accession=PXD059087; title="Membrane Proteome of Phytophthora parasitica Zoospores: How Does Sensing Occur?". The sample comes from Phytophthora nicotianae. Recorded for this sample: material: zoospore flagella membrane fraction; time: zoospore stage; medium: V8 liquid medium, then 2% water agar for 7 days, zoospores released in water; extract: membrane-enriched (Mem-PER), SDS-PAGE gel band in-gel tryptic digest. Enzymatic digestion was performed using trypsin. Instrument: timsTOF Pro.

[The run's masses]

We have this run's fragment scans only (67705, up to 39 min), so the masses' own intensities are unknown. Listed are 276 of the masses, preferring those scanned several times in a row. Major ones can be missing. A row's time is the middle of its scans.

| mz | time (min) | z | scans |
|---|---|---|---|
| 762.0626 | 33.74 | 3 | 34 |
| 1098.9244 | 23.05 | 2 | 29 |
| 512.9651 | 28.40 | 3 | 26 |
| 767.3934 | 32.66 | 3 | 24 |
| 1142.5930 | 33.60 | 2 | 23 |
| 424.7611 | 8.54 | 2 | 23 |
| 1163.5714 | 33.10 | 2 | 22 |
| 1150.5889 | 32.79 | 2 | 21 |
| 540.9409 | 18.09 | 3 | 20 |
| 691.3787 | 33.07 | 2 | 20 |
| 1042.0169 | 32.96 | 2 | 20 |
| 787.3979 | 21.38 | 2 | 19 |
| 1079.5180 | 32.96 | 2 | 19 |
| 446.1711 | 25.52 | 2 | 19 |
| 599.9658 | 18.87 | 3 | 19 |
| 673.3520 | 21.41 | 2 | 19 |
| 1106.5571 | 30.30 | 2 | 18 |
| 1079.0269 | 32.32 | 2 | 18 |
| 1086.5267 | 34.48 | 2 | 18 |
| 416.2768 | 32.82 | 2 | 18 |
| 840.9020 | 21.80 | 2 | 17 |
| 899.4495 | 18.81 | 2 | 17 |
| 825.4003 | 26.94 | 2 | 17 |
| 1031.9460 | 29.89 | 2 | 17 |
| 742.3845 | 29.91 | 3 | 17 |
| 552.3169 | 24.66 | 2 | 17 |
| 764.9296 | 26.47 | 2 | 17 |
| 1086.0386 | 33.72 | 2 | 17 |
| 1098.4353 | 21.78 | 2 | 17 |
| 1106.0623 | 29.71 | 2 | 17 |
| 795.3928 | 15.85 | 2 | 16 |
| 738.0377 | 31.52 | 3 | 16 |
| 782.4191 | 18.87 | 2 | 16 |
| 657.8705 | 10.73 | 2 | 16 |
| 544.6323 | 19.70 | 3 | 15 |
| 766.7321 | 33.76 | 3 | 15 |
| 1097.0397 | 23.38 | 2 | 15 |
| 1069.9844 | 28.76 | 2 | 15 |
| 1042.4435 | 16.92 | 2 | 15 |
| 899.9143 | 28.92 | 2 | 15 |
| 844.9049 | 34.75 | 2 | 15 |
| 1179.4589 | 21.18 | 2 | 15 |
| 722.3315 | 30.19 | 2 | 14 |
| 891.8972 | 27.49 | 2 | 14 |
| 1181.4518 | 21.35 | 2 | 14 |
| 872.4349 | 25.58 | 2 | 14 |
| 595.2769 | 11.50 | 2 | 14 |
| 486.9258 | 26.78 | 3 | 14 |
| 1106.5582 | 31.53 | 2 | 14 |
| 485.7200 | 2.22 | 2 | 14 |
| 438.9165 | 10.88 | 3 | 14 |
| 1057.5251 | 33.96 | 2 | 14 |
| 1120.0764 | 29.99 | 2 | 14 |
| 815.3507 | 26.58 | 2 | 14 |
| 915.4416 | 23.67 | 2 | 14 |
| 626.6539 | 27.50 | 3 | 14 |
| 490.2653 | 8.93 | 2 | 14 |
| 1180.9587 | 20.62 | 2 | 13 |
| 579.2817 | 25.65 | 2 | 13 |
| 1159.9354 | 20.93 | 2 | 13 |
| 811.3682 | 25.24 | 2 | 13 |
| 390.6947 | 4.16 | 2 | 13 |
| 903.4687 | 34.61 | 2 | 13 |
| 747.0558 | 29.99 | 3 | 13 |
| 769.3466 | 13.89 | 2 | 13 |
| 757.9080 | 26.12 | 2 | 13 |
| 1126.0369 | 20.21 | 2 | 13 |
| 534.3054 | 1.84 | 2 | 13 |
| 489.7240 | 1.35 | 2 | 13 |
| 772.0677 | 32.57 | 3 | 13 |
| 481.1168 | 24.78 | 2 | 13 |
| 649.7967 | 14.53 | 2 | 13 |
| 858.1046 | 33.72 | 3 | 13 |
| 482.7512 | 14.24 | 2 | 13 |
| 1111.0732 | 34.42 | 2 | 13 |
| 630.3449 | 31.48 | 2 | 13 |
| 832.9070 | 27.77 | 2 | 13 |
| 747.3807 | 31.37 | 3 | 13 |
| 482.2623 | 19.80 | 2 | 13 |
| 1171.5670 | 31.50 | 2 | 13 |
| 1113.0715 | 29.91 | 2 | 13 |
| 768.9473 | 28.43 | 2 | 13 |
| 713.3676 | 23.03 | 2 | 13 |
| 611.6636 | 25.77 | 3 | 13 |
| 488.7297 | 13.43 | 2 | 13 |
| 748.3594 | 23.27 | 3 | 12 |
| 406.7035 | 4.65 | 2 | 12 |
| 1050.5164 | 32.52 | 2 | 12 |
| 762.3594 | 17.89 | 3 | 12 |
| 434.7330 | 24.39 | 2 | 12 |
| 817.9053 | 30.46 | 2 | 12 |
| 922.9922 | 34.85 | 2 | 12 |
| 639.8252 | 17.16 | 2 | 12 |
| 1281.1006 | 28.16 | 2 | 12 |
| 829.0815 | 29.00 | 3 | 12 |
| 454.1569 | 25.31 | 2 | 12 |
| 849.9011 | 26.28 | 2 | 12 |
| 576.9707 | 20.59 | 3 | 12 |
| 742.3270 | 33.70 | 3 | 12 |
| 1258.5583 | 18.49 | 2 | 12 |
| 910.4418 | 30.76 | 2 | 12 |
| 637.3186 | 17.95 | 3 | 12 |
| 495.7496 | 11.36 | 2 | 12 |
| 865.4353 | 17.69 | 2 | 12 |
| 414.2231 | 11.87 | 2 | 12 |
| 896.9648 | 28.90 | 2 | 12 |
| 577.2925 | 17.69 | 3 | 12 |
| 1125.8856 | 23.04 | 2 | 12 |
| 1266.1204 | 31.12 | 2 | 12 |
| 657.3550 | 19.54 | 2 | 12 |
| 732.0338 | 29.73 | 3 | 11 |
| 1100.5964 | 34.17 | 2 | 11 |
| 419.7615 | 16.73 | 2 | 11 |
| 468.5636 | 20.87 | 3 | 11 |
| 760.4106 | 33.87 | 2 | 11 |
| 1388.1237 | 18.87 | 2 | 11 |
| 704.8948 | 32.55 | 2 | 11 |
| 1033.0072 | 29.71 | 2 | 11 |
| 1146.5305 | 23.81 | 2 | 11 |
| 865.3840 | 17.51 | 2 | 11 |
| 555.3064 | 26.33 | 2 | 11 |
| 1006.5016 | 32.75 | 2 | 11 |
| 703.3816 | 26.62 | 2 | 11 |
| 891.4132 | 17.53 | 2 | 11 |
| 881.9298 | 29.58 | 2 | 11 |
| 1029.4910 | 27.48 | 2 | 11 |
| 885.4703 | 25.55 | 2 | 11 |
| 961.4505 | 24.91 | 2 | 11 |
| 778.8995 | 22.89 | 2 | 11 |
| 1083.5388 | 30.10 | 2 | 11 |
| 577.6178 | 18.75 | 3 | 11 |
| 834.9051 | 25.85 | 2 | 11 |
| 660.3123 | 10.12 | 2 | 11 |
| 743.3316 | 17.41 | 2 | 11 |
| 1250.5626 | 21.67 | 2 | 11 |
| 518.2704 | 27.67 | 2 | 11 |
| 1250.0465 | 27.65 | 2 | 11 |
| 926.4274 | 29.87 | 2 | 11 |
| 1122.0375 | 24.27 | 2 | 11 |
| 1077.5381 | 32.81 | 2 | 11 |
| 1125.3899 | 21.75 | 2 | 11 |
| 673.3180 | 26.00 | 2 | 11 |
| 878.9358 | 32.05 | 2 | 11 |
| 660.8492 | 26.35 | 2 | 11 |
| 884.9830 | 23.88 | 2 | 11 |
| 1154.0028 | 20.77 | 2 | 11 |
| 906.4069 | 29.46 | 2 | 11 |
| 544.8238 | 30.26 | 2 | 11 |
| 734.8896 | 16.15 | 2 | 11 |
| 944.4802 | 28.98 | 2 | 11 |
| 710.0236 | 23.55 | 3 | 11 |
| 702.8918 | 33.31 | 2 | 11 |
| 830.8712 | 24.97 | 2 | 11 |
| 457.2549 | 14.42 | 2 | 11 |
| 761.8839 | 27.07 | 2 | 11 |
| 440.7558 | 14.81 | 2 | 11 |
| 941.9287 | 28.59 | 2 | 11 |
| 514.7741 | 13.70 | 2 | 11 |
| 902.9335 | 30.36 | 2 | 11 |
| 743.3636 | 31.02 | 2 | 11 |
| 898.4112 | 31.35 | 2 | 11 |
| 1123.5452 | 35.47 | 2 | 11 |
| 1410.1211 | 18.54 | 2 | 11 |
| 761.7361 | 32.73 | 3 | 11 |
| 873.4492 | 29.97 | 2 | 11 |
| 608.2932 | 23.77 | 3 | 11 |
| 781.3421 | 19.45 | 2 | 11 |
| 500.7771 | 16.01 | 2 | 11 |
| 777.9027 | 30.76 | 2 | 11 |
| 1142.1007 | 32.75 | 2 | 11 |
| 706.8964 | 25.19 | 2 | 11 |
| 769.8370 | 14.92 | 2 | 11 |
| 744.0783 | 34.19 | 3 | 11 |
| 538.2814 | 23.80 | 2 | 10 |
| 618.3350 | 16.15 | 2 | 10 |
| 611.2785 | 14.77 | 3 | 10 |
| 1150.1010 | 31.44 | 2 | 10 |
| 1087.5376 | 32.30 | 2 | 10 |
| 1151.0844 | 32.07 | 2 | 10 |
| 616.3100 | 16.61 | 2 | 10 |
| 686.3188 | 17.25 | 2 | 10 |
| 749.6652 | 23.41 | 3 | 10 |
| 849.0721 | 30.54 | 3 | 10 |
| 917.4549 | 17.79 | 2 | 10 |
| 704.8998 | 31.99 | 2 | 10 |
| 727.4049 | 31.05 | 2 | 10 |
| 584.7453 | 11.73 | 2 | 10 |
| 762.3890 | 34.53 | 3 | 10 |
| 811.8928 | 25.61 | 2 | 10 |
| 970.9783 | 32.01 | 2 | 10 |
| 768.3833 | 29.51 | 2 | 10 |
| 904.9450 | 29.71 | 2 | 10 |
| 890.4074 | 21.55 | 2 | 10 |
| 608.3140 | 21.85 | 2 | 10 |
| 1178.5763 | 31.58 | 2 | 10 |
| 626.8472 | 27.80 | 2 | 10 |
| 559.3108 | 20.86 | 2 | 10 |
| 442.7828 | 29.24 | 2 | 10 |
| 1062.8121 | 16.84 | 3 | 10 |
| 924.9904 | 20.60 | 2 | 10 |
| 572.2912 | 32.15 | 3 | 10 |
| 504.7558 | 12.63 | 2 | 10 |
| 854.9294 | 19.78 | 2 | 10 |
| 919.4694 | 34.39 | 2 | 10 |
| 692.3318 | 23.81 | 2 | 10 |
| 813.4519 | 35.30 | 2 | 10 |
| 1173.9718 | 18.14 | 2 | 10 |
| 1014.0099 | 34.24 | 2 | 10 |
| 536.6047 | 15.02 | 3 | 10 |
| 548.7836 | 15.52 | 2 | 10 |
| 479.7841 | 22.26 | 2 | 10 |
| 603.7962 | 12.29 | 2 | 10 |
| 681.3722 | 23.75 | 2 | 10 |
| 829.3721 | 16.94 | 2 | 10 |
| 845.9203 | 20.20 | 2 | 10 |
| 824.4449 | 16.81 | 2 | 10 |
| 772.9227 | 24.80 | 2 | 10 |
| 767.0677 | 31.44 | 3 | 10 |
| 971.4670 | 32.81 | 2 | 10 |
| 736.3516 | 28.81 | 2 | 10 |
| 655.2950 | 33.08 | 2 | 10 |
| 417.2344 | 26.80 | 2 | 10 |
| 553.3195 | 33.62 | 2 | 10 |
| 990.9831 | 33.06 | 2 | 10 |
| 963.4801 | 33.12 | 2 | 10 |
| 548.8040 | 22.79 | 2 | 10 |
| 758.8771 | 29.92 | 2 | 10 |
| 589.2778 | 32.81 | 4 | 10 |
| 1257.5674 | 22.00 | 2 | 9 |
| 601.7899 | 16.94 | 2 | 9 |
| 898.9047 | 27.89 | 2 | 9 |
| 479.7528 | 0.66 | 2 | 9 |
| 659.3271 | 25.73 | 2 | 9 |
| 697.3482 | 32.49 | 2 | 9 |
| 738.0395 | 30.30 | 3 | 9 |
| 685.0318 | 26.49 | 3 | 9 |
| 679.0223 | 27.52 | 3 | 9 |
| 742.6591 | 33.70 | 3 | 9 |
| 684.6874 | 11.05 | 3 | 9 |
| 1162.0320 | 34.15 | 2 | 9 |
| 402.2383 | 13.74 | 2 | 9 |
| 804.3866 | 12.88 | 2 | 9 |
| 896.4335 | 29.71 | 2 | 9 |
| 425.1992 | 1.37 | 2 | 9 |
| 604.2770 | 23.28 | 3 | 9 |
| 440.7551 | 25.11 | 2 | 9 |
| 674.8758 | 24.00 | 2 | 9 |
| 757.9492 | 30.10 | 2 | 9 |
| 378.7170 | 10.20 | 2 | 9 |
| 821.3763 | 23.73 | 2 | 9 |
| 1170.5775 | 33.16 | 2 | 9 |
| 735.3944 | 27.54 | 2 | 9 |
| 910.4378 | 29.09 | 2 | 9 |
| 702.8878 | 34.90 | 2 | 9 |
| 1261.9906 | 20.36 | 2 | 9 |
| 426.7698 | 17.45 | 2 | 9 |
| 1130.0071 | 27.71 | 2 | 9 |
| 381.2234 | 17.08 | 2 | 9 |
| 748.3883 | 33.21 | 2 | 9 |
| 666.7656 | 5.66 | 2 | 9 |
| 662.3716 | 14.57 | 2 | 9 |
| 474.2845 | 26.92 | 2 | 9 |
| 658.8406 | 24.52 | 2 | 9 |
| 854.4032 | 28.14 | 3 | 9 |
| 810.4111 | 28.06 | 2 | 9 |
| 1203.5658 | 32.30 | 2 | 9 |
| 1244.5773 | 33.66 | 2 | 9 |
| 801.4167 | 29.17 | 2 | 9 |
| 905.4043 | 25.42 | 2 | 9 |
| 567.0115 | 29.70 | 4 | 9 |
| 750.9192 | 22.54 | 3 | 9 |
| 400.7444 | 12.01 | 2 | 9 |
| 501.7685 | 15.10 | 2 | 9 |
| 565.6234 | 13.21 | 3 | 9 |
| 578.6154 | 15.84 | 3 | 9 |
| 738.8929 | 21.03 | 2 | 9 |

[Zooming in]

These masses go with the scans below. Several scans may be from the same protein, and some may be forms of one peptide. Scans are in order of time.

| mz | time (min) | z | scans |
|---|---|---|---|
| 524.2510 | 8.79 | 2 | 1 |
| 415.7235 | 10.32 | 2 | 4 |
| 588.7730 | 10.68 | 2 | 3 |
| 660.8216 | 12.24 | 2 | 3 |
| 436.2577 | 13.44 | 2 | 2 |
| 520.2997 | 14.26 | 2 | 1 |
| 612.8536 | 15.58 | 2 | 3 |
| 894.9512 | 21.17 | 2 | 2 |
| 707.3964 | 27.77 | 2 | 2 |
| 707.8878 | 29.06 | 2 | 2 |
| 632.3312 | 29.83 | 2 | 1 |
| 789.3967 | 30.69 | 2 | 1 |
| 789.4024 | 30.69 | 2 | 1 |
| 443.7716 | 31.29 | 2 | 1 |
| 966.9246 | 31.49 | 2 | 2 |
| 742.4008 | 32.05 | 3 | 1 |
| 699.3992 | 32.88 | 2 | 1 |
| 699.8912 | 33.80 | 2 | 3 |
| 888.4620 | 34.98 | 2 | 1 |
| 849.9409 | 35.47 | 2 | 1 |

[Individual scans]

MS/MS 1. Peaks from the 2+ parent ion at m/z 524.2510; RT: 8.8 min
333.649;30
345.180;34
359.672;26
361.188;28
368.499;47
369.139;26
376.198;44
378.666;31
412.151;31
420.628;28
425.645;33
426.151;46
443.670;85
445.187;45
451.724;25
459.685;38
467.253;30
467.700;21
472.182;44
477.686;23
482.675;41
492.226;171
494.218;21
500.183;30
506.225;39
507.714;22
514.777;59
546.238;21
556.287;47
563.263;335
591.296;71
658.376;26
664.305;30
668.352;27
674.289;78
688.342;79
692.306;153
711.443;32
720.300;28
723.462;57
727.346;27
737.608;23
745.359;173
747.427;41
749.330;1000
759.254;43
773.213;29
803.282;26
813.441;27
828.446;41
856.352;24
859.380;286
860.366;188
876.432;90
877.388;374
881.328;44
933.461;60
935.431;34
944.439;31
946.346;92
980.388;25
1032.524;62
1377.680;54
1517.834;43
Assignment: GLQGEAMEGR, 0.99
Ion assignments: y7 749.330, y8 877.388, y5 563.263, y8-H2O 859.380, y8-NH3 860.366, y4 492.226, y6 692.306, y3 361.188, b9-NH3 856.352, y5-NH3 546.238

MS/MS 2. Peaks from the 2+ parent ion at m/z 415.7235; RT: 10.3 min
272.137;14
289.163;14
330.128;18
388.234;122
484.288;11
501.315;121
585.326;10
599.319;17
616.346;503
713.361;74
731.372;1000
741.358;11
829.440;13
Assignment: VDDLVNR, 0.99
Ion assignments: y6 731.372, y5 616.346, y3 388.234, y4 501.315, y6-H2O 713.361, b3 330.128, y5-NH3 599.319, y2-NH3 272.137, y2 289.163, y4-NH3 484.288

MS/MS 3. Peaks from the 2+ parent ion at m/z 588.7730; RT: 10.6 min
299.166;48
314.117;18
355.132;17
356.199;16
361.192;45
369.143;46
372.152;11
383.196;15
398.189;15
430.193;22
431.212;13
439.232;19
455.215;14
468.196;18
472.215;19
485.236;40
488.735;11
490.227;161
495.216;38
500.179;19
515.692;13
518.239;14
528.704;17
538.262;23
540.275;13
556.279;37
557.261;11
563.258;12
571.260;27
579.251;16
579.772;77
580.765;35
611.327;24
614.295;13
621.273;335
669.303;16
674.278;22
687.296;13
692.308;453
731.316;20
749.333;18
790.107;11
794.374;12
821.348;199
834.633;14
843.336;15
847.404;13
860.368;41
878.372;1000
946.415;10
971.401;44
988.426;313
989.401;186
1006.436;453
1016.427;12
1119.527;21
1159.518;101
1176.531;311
Against scan 1, the neutral mass is about 129.04 Da heavier. Moved by the same mass: that scan's y3 to 490.227 (y4 here), y4 to 621.273 (y5 here), y5 to 692.308 (y6 here), y6 to 821.348 (y7 here), y7 to 878.372 (y8 here).
Assignment: GLQGEAMEGRE, 0.99
Ion assignments: y8 878.372, y9 1006.436, y6 692.308, y5 621.273, y9-H2O 988.426, y7 821.348, y9-NH3 989.401, y4 490.227, p-H2O^2 579.772, b3 299.166, y3 361.192, y8-H2O 860.368, b5 485.236, y9-NH3^2 495.216, b6 556.279, b6-H2O 538.262, y10 1119.527, y4-H2O 472.215, b4 356.199, b7-H2O 669.303

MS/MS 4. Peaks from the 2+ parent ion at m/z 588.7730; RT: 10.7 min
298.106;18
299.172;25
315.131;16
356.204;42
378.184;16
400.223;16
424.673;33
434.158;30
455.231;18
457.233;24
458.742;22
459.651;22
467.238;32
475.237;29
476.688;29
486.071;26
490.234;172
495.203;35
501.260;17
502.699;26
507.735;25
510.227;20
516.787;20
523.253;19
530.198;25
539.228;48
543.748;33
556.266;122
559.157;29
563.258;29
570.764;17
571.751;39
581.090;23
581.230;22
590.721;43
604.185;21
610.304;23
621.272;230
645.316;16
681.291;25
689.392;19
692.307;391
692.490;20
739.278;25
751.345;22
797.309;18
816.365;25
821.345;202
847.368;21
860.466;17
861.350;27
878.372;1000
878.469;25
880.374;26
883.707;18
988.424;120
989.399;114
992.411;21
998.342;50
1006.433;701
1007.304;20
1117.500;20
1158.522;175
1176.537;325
Same precursor as scan 3 and at about the same time. Recurring here: that scan's b3, b6, y4, y5, y6, y7, y8 and y9.
Assignment: GLQGEAMEGRE, 0.99
Ion assignments: y8 878.372, y9 1006.433, y6 692.307, p 1176.537, y5 621.272, y7 821.345, y4 490.234, b6 556.266, y9-H2O 988.424, y9-NH3 989.399, y9-NH3^2 495.203, y8-NH3 861.350, b3 299.172, b8 816.365, int(QGE) 315.131

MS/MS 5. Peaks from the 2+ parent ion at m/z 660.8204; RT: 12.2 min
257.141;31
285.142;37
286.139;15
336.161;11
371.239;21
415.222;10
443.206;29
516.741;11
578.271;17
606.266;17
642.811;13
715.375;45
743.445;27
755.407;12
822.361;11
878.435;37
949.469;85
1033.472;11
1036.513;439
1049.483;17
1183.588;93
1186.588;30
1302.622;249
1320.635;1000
Assignment: HFSAYSQEVPR, 0.99
Ion assignments: p 1320.635, y9 1036.513, y10 1183.588, y8 949.469, y6 715.375, y7 878.435, a2 257.141, b4 443.206, y3 371.239, a5 578.271, b5 606.266, b9 1049.483

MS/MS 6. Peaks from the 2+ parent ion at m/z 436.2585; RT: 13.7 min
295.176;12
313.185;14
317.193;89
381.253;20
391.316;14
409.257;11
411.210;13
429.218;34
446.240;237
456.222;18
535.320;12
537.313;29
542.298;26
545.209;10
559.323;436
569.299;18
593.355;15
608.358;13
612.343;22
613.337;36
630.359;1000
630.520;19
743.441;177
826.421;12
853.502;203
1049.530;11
Assignment: QLALEAAR, 0.95
Ion assignments: y6 630.359, y5 559.323, y4 446.240, y7 743.441, y3 317.193, y6-NH3 613.337, b5-H2O 537.313, y5-NH3 542.298, y6-H2O 612.343, b3 313.185, b3-H2O 295.176

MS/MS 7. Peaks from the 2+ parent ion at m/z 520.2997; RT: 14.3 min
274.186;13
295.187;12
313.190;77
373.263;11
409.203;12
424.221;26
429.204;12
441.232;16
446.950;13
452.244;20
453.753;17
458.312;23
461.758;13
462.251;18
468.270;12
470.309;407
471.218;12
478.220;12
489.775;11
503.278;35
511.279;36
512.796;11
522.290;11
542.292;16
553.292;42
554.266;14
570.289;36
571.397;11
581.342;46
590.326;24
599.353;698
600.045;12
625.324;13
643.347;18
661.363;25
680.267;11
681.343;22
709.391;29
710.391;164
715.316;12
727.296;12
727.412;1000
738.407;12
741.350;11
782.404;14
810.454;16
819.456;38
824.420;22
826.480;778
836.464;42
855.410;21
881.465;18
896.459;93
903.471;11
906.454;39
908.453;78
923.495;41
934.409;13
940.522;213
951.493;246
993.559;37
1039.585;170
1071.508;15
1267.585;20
Assignment: VNVQEPVVR, 0.99
Ion assignments: y6 727.412, y7 826.480, y5 599.353, y4 470.309, y8 940.522, p 1039.585, y6-NH3 710.391, b3 313.190, y5-H2O 581.342, y8-NH3 923.495, b5 570.289, b4-NH3 424.221, y8-NH3^2 462.251, a5 542.292, y8-H2O^2 461.758, y2 274.186, int(NVQE) 471.218

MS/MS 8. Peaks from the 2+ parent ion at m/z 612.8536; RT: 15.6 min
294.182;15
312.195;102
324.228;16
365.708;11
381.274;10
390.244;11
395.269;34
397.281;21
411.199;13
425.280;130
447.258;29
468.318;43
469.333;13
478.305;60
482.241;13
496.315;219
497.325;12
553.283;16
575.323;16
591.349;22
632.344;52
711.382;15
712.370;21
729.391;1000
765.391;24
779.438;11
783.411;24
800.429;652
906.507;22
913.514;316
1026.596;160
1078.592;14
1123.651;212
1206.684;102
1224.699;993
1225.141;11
Assignment: TPLLAPGQGAATK, 0.99
Ion assignments: y8 729.391, p 1224.699, y9 800.429, y10 913.514, b5 496.315, y12 1123.651, y11 1026.596, b4 425.280, b3 312.195, b5-H2O 478.305, y7 632.344, a5 468.318, int(PLLA) 395.269, y5 447.258, b10 906.507, y8-NH3 712.370, a4 397.281, y6 575.323, int(PLL) 324.228, b3-H2O 294.182, y8-H2O 711.382, b12 1078.592, int(PGQGAA) 482.241, int(PGQGA) 411.199

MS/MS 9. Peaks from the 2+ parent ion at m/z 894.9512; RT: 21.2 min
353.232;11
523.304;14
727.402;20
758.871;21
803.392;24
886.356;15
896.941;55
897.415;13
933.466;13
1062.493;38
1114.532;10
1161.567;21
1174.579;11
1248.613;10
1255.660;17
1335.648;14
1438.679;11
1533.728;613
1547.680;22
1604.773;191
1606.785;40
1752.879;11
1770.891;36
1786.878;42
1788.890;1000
Assignment: ALAPTSSVEEETQAEVK, 0.99
Ion assignments: p 1788.890, y14 1533.728, y15 1604.773, y9 1062.493, y10 1161.567, b8 727.402, y12 1335.648, y8 933.466, y11 1248.613, b11 1114.532

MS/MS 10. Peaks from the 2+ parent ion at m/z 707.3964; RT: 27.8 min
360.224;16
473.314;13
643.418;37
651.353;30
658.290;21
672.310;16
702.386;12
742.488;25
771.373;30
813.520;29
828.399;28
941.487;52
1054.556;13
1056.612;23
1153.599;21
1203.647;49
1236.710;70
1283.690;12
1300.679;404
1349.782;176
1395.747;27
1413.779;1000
Assignment: IPM[Oxidation]DQAVGLLVNK, 0.99
Ion assignments: p 1413.779, y12 1300.679, y12-CH4SO 1236.710, b9 941.487, y11 1203.647, y6 643.418, b7 771.373, y8 813.520, b8 828.399, y7 742.488, y10 1056.612, int(PM[Oxidation]DQAV) 658.290, b6 672.310, y3 360.224, b10 1054.556, y4 473.314, y12-NH3 1283.690

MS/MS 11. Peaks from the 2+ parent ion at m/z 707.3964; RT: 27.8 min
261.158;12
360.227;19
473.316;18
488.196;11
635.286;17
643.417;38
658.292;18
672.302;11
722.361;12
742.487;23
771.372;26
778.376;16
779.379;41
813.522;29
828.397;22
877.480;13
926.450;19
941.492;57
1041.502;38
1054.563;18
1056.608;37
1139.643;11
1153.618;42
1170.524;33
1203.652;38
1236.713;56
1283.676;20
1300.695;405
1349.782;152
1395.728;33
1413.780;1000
The same precursor as scan 10 and at about the same time. Recurring here: that scan's y3, y4, y6, y7, y8, y10, y11 and y12.
Assignment: IPM[Oxidation]DQAVGLLVNK, 0.99
Ion assignments: p 1413.780, y12 1300.695, b9 941.492, b11 1153.618, y11 1203.652, y6 643.417, y10 1056.608, y8 813.522, b7 771.372, y7 742.487, b8 828.397, y12-NH3 1283.676, y3 360.227, int(PM[Oxidation]DQAV) 658.292, b10 1054.563, y4 473.316, b9-CH4SO 877.480, y2 261.158, y11-CH4SO 1139.643, b6 672.302

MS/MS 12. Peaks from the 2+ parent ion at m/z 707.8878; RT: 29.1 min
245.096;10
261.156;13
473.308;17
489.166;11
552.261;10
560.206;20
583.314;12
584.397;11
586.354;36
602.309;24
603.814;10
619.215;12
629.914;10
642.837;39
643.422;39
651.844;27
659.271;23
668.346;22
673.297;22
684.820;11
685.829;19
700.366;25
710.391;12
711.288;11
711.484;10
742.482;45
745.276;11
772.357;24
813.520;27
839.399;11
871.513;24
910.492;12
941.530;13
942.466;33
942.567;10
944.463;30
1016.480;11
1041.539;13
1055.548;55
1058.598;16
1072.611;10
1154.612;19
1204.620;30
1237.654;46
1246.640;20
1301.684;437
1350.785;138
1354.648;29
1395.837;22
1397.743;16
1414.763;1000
Relative to scan 10, the neutral mass is about 0.98 Da heavier. Shared peaks include scan 10's y4, y6, y7 and y8. Moved by the same mass: scan 10's b6 to 673.297, b7 to 772.357, b9 to 942.466, b10 to 1055.548, y11 to 1204.620.
Assignment: IPM[Oxidation]DQ[Deamidated]AVGLLVNK, 0.98
Ion assignments: p 1414.763, y12 1301.684, b10 1055.548, y7 742.482, y12-NH3^2 642.837, y6 643.422, b9 942.466, y11 1204.620, y8 813.520, b7 772.357, int(PM[Oxidation]DQ[Deamidated]AV) 659.271, b6 673.297, int(PM[Oxidation]DQ[Deamidated]A) 560.206, b11 1154.612, y4 473.308, y2 261.156, int(PM[Oxidation]DQ[Deamidated]) 489.166, y9 942.567

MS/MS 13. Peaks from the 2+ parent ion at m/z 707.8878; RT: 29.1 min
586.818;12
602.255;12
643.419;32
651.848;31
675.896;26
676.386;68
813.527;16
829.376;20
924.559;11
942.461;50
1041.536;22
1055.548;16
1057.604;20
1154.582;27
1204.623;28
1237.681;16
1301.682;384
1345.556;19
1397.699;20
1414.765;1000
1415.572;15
Same precursor as scan 12 and at about the same time. Shared peaks include scan 12's b9, b10, y6, y8, y11 and y12.
Assignment: IPM[Oxidation]DQ[Deamidated]AVGLLVNK, 0.95
Ion assignments: p 1414.765, y12 1301.682, b9 942.461, y6 643.419, y11 1204.623, b8 829.376, y10 1057.604, b10 1055.548, y12-CH4SO 1237.681, y8 813.527, b5 602.255

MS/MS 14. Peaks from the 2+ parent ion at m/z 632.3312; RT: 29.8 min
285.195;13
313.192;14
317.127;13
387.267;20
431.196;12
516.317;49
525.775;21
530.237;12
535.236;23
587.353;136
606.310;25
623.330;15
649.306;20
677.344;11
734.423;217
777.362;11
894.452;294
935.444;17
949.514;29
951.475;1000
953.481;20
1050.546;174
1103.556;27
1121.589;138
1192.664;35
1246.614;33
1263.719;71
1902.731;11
Assignment: AAAVGC[Carbamidomethyl]FAEVLR, 0.99
Ion assignments: y8 951.475, y7 894.452, y6 734.423, y9 1050.546, y10 1121.589, y5 587.353, y4 516.317, y10-H2O 1103.556, y9^2 525.775, y3 387.267, p-H2O^2 623.330, b4 313.192, a4 285.195, int(VGC[Carbamidomethyl]) 317.127, b6 530.237

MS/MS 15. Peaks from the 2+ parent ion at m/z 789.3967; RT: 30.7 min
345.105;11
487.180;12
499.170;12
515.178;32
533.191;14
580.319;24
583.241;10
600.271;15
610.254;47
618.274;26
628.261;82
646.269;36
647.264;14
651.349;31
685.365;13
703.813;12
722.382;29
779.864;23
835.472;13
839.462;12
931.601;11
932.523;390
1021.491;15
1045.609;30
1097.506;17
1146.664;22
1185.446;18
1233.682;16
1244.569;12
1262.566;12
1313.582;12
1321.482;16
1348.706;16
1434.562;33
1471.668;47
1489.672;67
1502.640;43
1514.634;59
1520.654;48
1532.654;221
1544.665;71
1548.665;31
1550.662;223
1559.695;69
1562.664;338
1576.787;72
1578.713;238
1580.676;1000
Assignment: NDDSTLPLAANAFTK, 0.99
Ion assignments: y9 932.523, b6-H2O 628.261, b6 646.269, b5-H2O 515.178, y6 651.349, y10 1045.609, y7 722.382, a6 618.274, y5 580.319, y11 1146.664, y12 1233.682, y13 1348.706, b5 533.191, y8 835.472, b13-NH3 1313.582, b3 345.105

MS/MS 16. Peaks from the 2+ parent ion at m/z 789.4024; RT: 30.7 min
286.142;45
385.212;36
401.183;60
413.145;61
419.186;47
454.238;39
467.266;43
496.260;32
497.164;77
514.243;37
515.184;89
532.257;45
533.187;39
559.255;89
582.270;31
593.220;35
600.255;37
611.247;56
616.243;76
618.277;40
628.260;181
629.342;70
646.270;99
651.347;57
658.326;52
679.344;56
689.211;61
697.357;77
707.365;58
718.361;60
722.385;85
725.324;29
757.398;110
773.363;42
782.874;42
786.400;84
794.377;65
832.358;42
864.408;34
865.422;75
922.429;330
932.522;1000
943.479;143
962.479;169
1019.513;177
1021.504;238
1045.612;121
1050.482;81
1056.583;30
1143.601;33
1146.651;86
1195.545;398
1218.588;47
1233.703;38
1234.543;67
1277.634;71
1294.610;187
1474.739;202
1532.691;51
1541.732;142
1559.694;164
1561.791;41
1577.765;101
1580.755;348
The same precursor as scan 15 and at about the same time. Recurring here: that scan's b5, b6, y6, y7, y9, y10, y11 and y12.
Assignment: NDDSTLPLAANAFTK, 0.90
Ion assignments: y9 932.522, b6-H2O 628.260, y10 1045.612, b6 646.270, y11 1146.651, y7 722.385, y6 651.347, int(PLAAN) 467.266, a6 618.277, b5 533.187, y12 1233.703

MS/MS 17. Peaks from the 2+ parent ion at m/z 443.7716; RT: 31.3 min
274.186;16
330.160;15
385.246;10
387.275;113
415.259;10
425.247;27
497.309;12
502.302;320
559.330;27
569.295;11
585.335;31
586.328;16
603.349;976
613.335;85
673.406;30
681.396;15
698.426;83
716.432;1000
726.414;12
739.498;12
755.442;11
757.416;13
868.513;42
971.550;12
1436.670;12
Assignment: GLLTDLVR, 0.99
Ion assignments: y6 716.432, y5 603.349, y4 502.302, y3 387.275, y6-H2O 698.426, y5-H2O 585.335, y2 274.186, y5-NH3 586.328, y7^2 415.259, b4 385.246

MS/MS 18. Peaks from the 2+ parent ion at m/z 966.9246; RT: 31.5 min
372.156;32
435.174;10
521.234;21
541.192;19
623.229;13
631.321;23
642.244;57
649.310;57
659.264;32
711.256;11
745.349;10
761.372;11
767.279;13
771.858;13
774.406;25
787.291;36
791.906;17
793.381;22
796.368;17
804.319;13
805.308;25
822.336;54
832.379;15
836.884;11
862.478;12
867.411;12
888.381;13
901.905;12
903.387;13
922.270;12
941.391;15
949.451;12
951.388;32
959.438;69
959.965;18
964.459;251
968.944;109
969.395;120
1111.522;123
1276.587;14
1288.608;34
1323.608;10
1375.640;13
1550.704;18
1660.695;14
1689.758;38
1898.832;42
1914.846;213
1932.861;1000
Assignment: QDQADTYFPAFQDC[Carbamidomethyl]VK, 0.99
Ion assignments: p 1932.861, y8 964.459, y9 1111.522, b8 969.395, y5 649.310, b6-NH3 642.244, b7 822.336, y14 1689.758, b6 659.264, b8-H2O 951.388, b3 372.156, b7-NH3 805.308, y4 521.234, b5-NH3 541.192, y6 796.368, y11 1375.640, b7-H2O 804.319, y7 867.411, y14-NH3^2 836.884

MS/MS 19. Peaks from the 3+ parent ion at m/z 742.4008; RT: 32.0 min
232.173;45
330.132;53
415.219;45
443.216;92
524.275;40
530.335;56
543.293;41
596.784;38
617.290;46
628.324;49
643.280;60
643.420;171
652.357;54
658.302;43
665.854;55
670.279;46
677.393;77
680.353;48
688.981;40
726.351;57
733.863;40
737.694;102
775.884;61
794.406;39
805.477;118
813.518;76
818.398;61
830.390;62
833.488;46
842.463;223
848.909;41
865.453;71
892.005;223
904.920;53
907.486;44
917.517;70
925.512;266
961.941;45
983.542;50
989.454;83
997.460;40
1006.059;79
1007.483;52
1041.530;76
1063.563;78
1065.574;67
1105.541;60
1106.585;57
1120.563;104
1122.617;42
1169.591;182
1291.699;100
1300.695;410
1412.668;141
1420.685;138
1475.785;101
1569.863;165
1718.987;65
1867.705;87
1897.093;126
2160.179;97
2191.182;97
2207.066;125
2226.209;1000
Against scan 10, this peptide measures about 811.40 Da heavier. Shared peaks include scan 10's y6, y8 and y12.
Assignment: VDDLVNRIPM[Oxidation]DQAVGLLVNK, 0.99
Ion assignments: y12 1300.695, b8 925.512, y15^2 842.463, y16^2 892.005, b10 1169.591, y6 643.420, y14 1569.863, b12 1412.668, b4 443.216, y18^2 1006.059, y19^2 1063.563, y8 813.518, y16-CH4SO 1718.987, b3 330.132, a4 415.219, b8-H2O 907.486, b5-H2O 524.275, b13-NH3^2 733.863, b7-H2O 794.406

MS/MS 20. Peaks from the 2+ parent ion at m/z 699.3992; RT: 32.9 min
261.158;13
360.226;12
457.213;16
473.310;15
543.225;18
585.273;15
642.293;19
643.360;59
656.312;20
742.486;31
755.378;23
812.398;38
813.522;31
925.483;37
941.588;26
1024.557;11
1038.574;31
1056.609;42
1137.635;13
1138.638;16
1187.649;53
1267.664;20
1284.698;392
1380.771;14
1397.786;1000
Against scan 10, the neutral mass is about 15.99 Da lighter. Recurring here: that scan's y3, y4, y7, y8 and y10. Moved by the same mass: scan 10's b6 to 656.312, b7 to 755.378, b8 to 812.398, b9 to 925.483, b10 to 1038.574.
Assignment: IPMDQAVGLLVNK, 0.99
Ion assignments: p 1397.786, y12 1284.698, y11 1187.649, y10 1056.609, b8 812.398, b9 925.483, y8 813.522, b10 1038.574, y7 742.486, y9 941.588, b7 755.378, b6 656.312, y12-NH3 1267.664, int(PMDQAV) 642.293, int(PMDQA) 543.225, b11 13C 1138.638, b4 457.213, y4 473.310, b5 585.273, b11 1137.635, y2 261.158, y3 360.226

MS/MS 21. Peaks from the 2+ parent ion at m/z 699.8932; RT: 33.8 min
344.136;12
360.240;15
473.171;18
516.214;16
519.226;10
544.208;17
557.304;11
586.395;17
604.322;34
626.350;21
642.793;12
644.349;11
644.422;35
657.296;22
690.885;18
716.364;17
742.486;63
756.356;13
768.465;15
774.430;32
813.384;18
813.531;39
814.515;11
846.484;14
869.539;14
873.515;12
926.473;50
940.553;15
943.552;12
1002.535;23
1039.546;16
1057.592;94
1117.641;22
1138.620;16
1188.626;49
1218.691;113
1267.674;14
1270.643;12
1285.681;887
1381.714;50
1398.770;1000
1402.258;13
Against scan 20, the neutral mass is about 0.99 Da heavier. Shared peaks include scan 20's y7 and y8. Shifted by that mass: that scan's b6 to 657.296, b7 to 756.356, b8 to 813.384, b9 to 926.473, b10 to 1039.546.
Assignment: IPMDQ[Deamidated]AVGLLVNK, 0.95
Ion assignments: p 1398.770, y12 1285.681, y10 1057.592, y7 742.486, b9 926.473, y11 1188.626, y8 813.531, b6 657.296, int(PMDQ[Deamidated]) 473.171, b8 813.384, p-H2O^2 690.885, int(PMDQ[Deamidated]A) 544.208, y5 586.395, b11 1138.620, b10 1039.546, y12-H2O 1267.674, b7 756.356

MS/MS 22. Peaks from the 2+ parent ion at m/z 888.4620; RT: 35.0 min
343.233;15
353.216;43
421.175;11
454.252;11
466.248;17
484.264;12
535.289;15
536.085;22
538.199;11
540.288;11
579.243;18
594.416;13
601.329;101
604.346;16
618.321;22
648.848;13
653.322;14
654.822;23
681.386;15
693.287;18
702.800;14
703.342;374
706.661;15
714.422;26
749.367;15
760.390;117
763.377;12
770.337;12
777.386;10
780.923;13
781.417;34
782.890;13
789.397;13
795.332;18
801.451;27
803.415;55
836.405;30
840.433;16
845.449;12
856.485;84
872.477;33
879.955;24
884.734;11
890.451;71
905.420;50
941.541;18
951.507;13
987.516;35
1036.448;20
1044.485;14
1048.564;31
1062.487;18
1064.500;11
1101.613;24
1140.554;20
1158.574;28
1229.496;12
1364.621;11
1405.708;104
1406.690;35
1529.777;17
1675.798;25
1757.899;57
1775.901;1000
Assignment: VASLPFC[Propionamide]DASLPLDTR, 0.70; alternatively none of these, 0.30
Ion assignments: p 1775.901, y12^2 703.342, y5 601.329, y14^2 803.415, b4-H2O 353.216, y9 987.516, y8 872.477, y7 801.451, y6 714.422, p-NH3^2 879.955, y11^2 654.822, b10 1062.487, b10-H2O 1044.485, b7 789.397

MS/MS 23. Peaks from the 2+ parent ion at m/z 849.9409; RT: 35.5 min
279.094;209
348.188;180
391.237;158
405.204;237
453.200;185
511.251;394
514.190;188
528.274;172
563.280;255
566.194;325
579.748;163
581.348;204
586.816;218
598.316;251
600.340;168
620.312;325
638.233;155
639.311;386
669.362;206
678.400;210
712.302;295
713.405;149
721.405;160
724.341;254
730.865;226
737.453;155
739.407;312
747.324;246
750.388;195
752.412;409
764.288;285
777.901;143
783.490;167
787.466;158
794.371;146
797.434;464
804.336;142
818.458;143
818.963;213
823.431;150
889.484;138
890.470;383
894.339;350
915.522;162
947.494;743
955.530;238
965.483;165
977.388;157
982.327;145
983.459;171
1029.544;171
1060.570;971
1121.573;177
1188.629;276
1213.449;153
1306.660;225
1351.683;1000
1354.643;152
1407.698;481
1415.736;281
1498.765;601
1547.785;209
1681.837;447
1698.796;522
Assignment: SLFYQIGDVISTEAR, 0.99
Ion assignments: y12 1351.683, y10 1060.570, y9 947.494, y13 1498.765, y14-H2O^2 797.434, b6 752.412, b4 511.251, b5 639.311, y8 890.470, y11 1188.629, y5 563.280, b12-H2O 1306.660, b3 348.188

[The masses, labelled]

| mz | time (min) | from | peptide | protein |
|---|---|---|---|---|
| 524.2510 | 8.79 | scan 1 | GLQGEAMEGR | Beta-D-xylosidase 3 (A0A0W8C9D2) |
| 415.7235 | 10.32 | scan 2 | VDDLVNR | Beta-D-xylosidase 3 (A0A0W8C9D2) |
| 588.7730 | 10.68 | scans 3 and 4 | GLQGEAMEGRE | Beta-D-xylosidase 3 (A0A0W8C9D2) |
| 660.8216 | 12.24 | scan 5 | HFSAYSQEVPR | Beta-D-xylosidase 3 (A0A0W8C9D2) |
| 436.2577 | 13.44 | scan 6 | QLALEAAR | Beta-D-xylosidase 3 (A0A0W8C9D2) |
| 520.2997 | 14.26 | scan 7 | VNVQEPVVR | Beta-D-xylosidase 3 (A0A0W8C9D2) |
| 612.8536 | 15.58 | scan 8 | TPLLAPGQGAATK | Beta-D-xylosidase 3 (A0A0W8C9D2) |
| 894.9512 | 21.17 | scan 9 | ALAPTSSVEEETQAEVK | Importin protein (W2J7F9) |
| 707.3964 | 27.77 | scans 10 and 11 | IPM[Oxidation]DQAVGLLVNK | Beta-D-xylosidase 3 (A0A0W8C9D2) |
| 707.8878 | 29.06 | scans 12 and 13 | IPM[Oxidation]DQ[Deamidated]AVGLLVNK | Beta-D-xylosidase 3 (A0A0W8C9D2) |
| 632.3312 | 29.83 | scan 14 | AAAVGC[Carbamidomethyl]FAEVLR | Importin protein (W2J7F9) |
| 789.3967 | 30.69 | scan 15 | NDDSTLPLAANAFTK | Beta-D-xylosidase 3 (A0A0W8C9D2) |
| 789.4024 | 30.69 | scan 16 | NDDSTLPLAANAFTK | Beta-D-xylosidase 3 (A0A0W8C9D2) |
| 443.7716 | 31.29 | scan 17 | GLLTDLVR | Beta-D-xylosidase 3 (A0A0W8C9D2) |
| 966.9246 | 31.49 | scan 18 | QDQADTYFPAFQDC[Carbamidomethyl]VK | Beta-D-xylosidase 3 (A0A0W8C9D2) |
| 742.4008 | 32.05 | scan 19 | VDDLVNRIPM[Oxidation]DQAVGLLVNK | Beta-D-xylosidase 3 (A0A0W8C9D2) |
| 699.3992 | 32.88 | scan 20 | IPMDQAVGLLVNK | Beta-D-xylosidase 3 (A0A0W8C9D2) |
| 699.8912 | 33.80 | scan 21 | IPMDQ[Deamidated]AVGLLVNK | Beta-D-xylosidase 3 (A0A0W8C9D2) |
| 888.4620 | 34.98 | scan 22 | VASLPFC[Propionamide]DASLPLDTR (uncertain) | Beta-D-xylosidase 3 (A0A0W8C9D2), if the peptide is right |
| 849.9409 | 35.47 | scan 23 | SLFYQIGDVISTEAR | Beta-D-xylosidase 3 (A0A0W8C9D2) |

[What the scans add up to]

- Scans 1, 2, 3, 4, 5, 6, 7, 8, 10, 11, 12, 13, 15, 16, 17, 18, 19, 20, 21 and 23: 13 peptides of Beta-D-xylosidase 3 (AM587_10012112, A0A0W8C9D2). These scans cover residues 42-61, 114-128, 177-187, 203-213, 223-238, 262-269, 374-381, 389-403, 697-709 and 744-752 of its 772 residues. Scan 22 may belong here too.
- Scans 9 and 14: 2 peptides of Importin protein (AM587_10015889, W2J7F9). These scans cover residues 874-885 and 1029-1045 of its 1079 residues.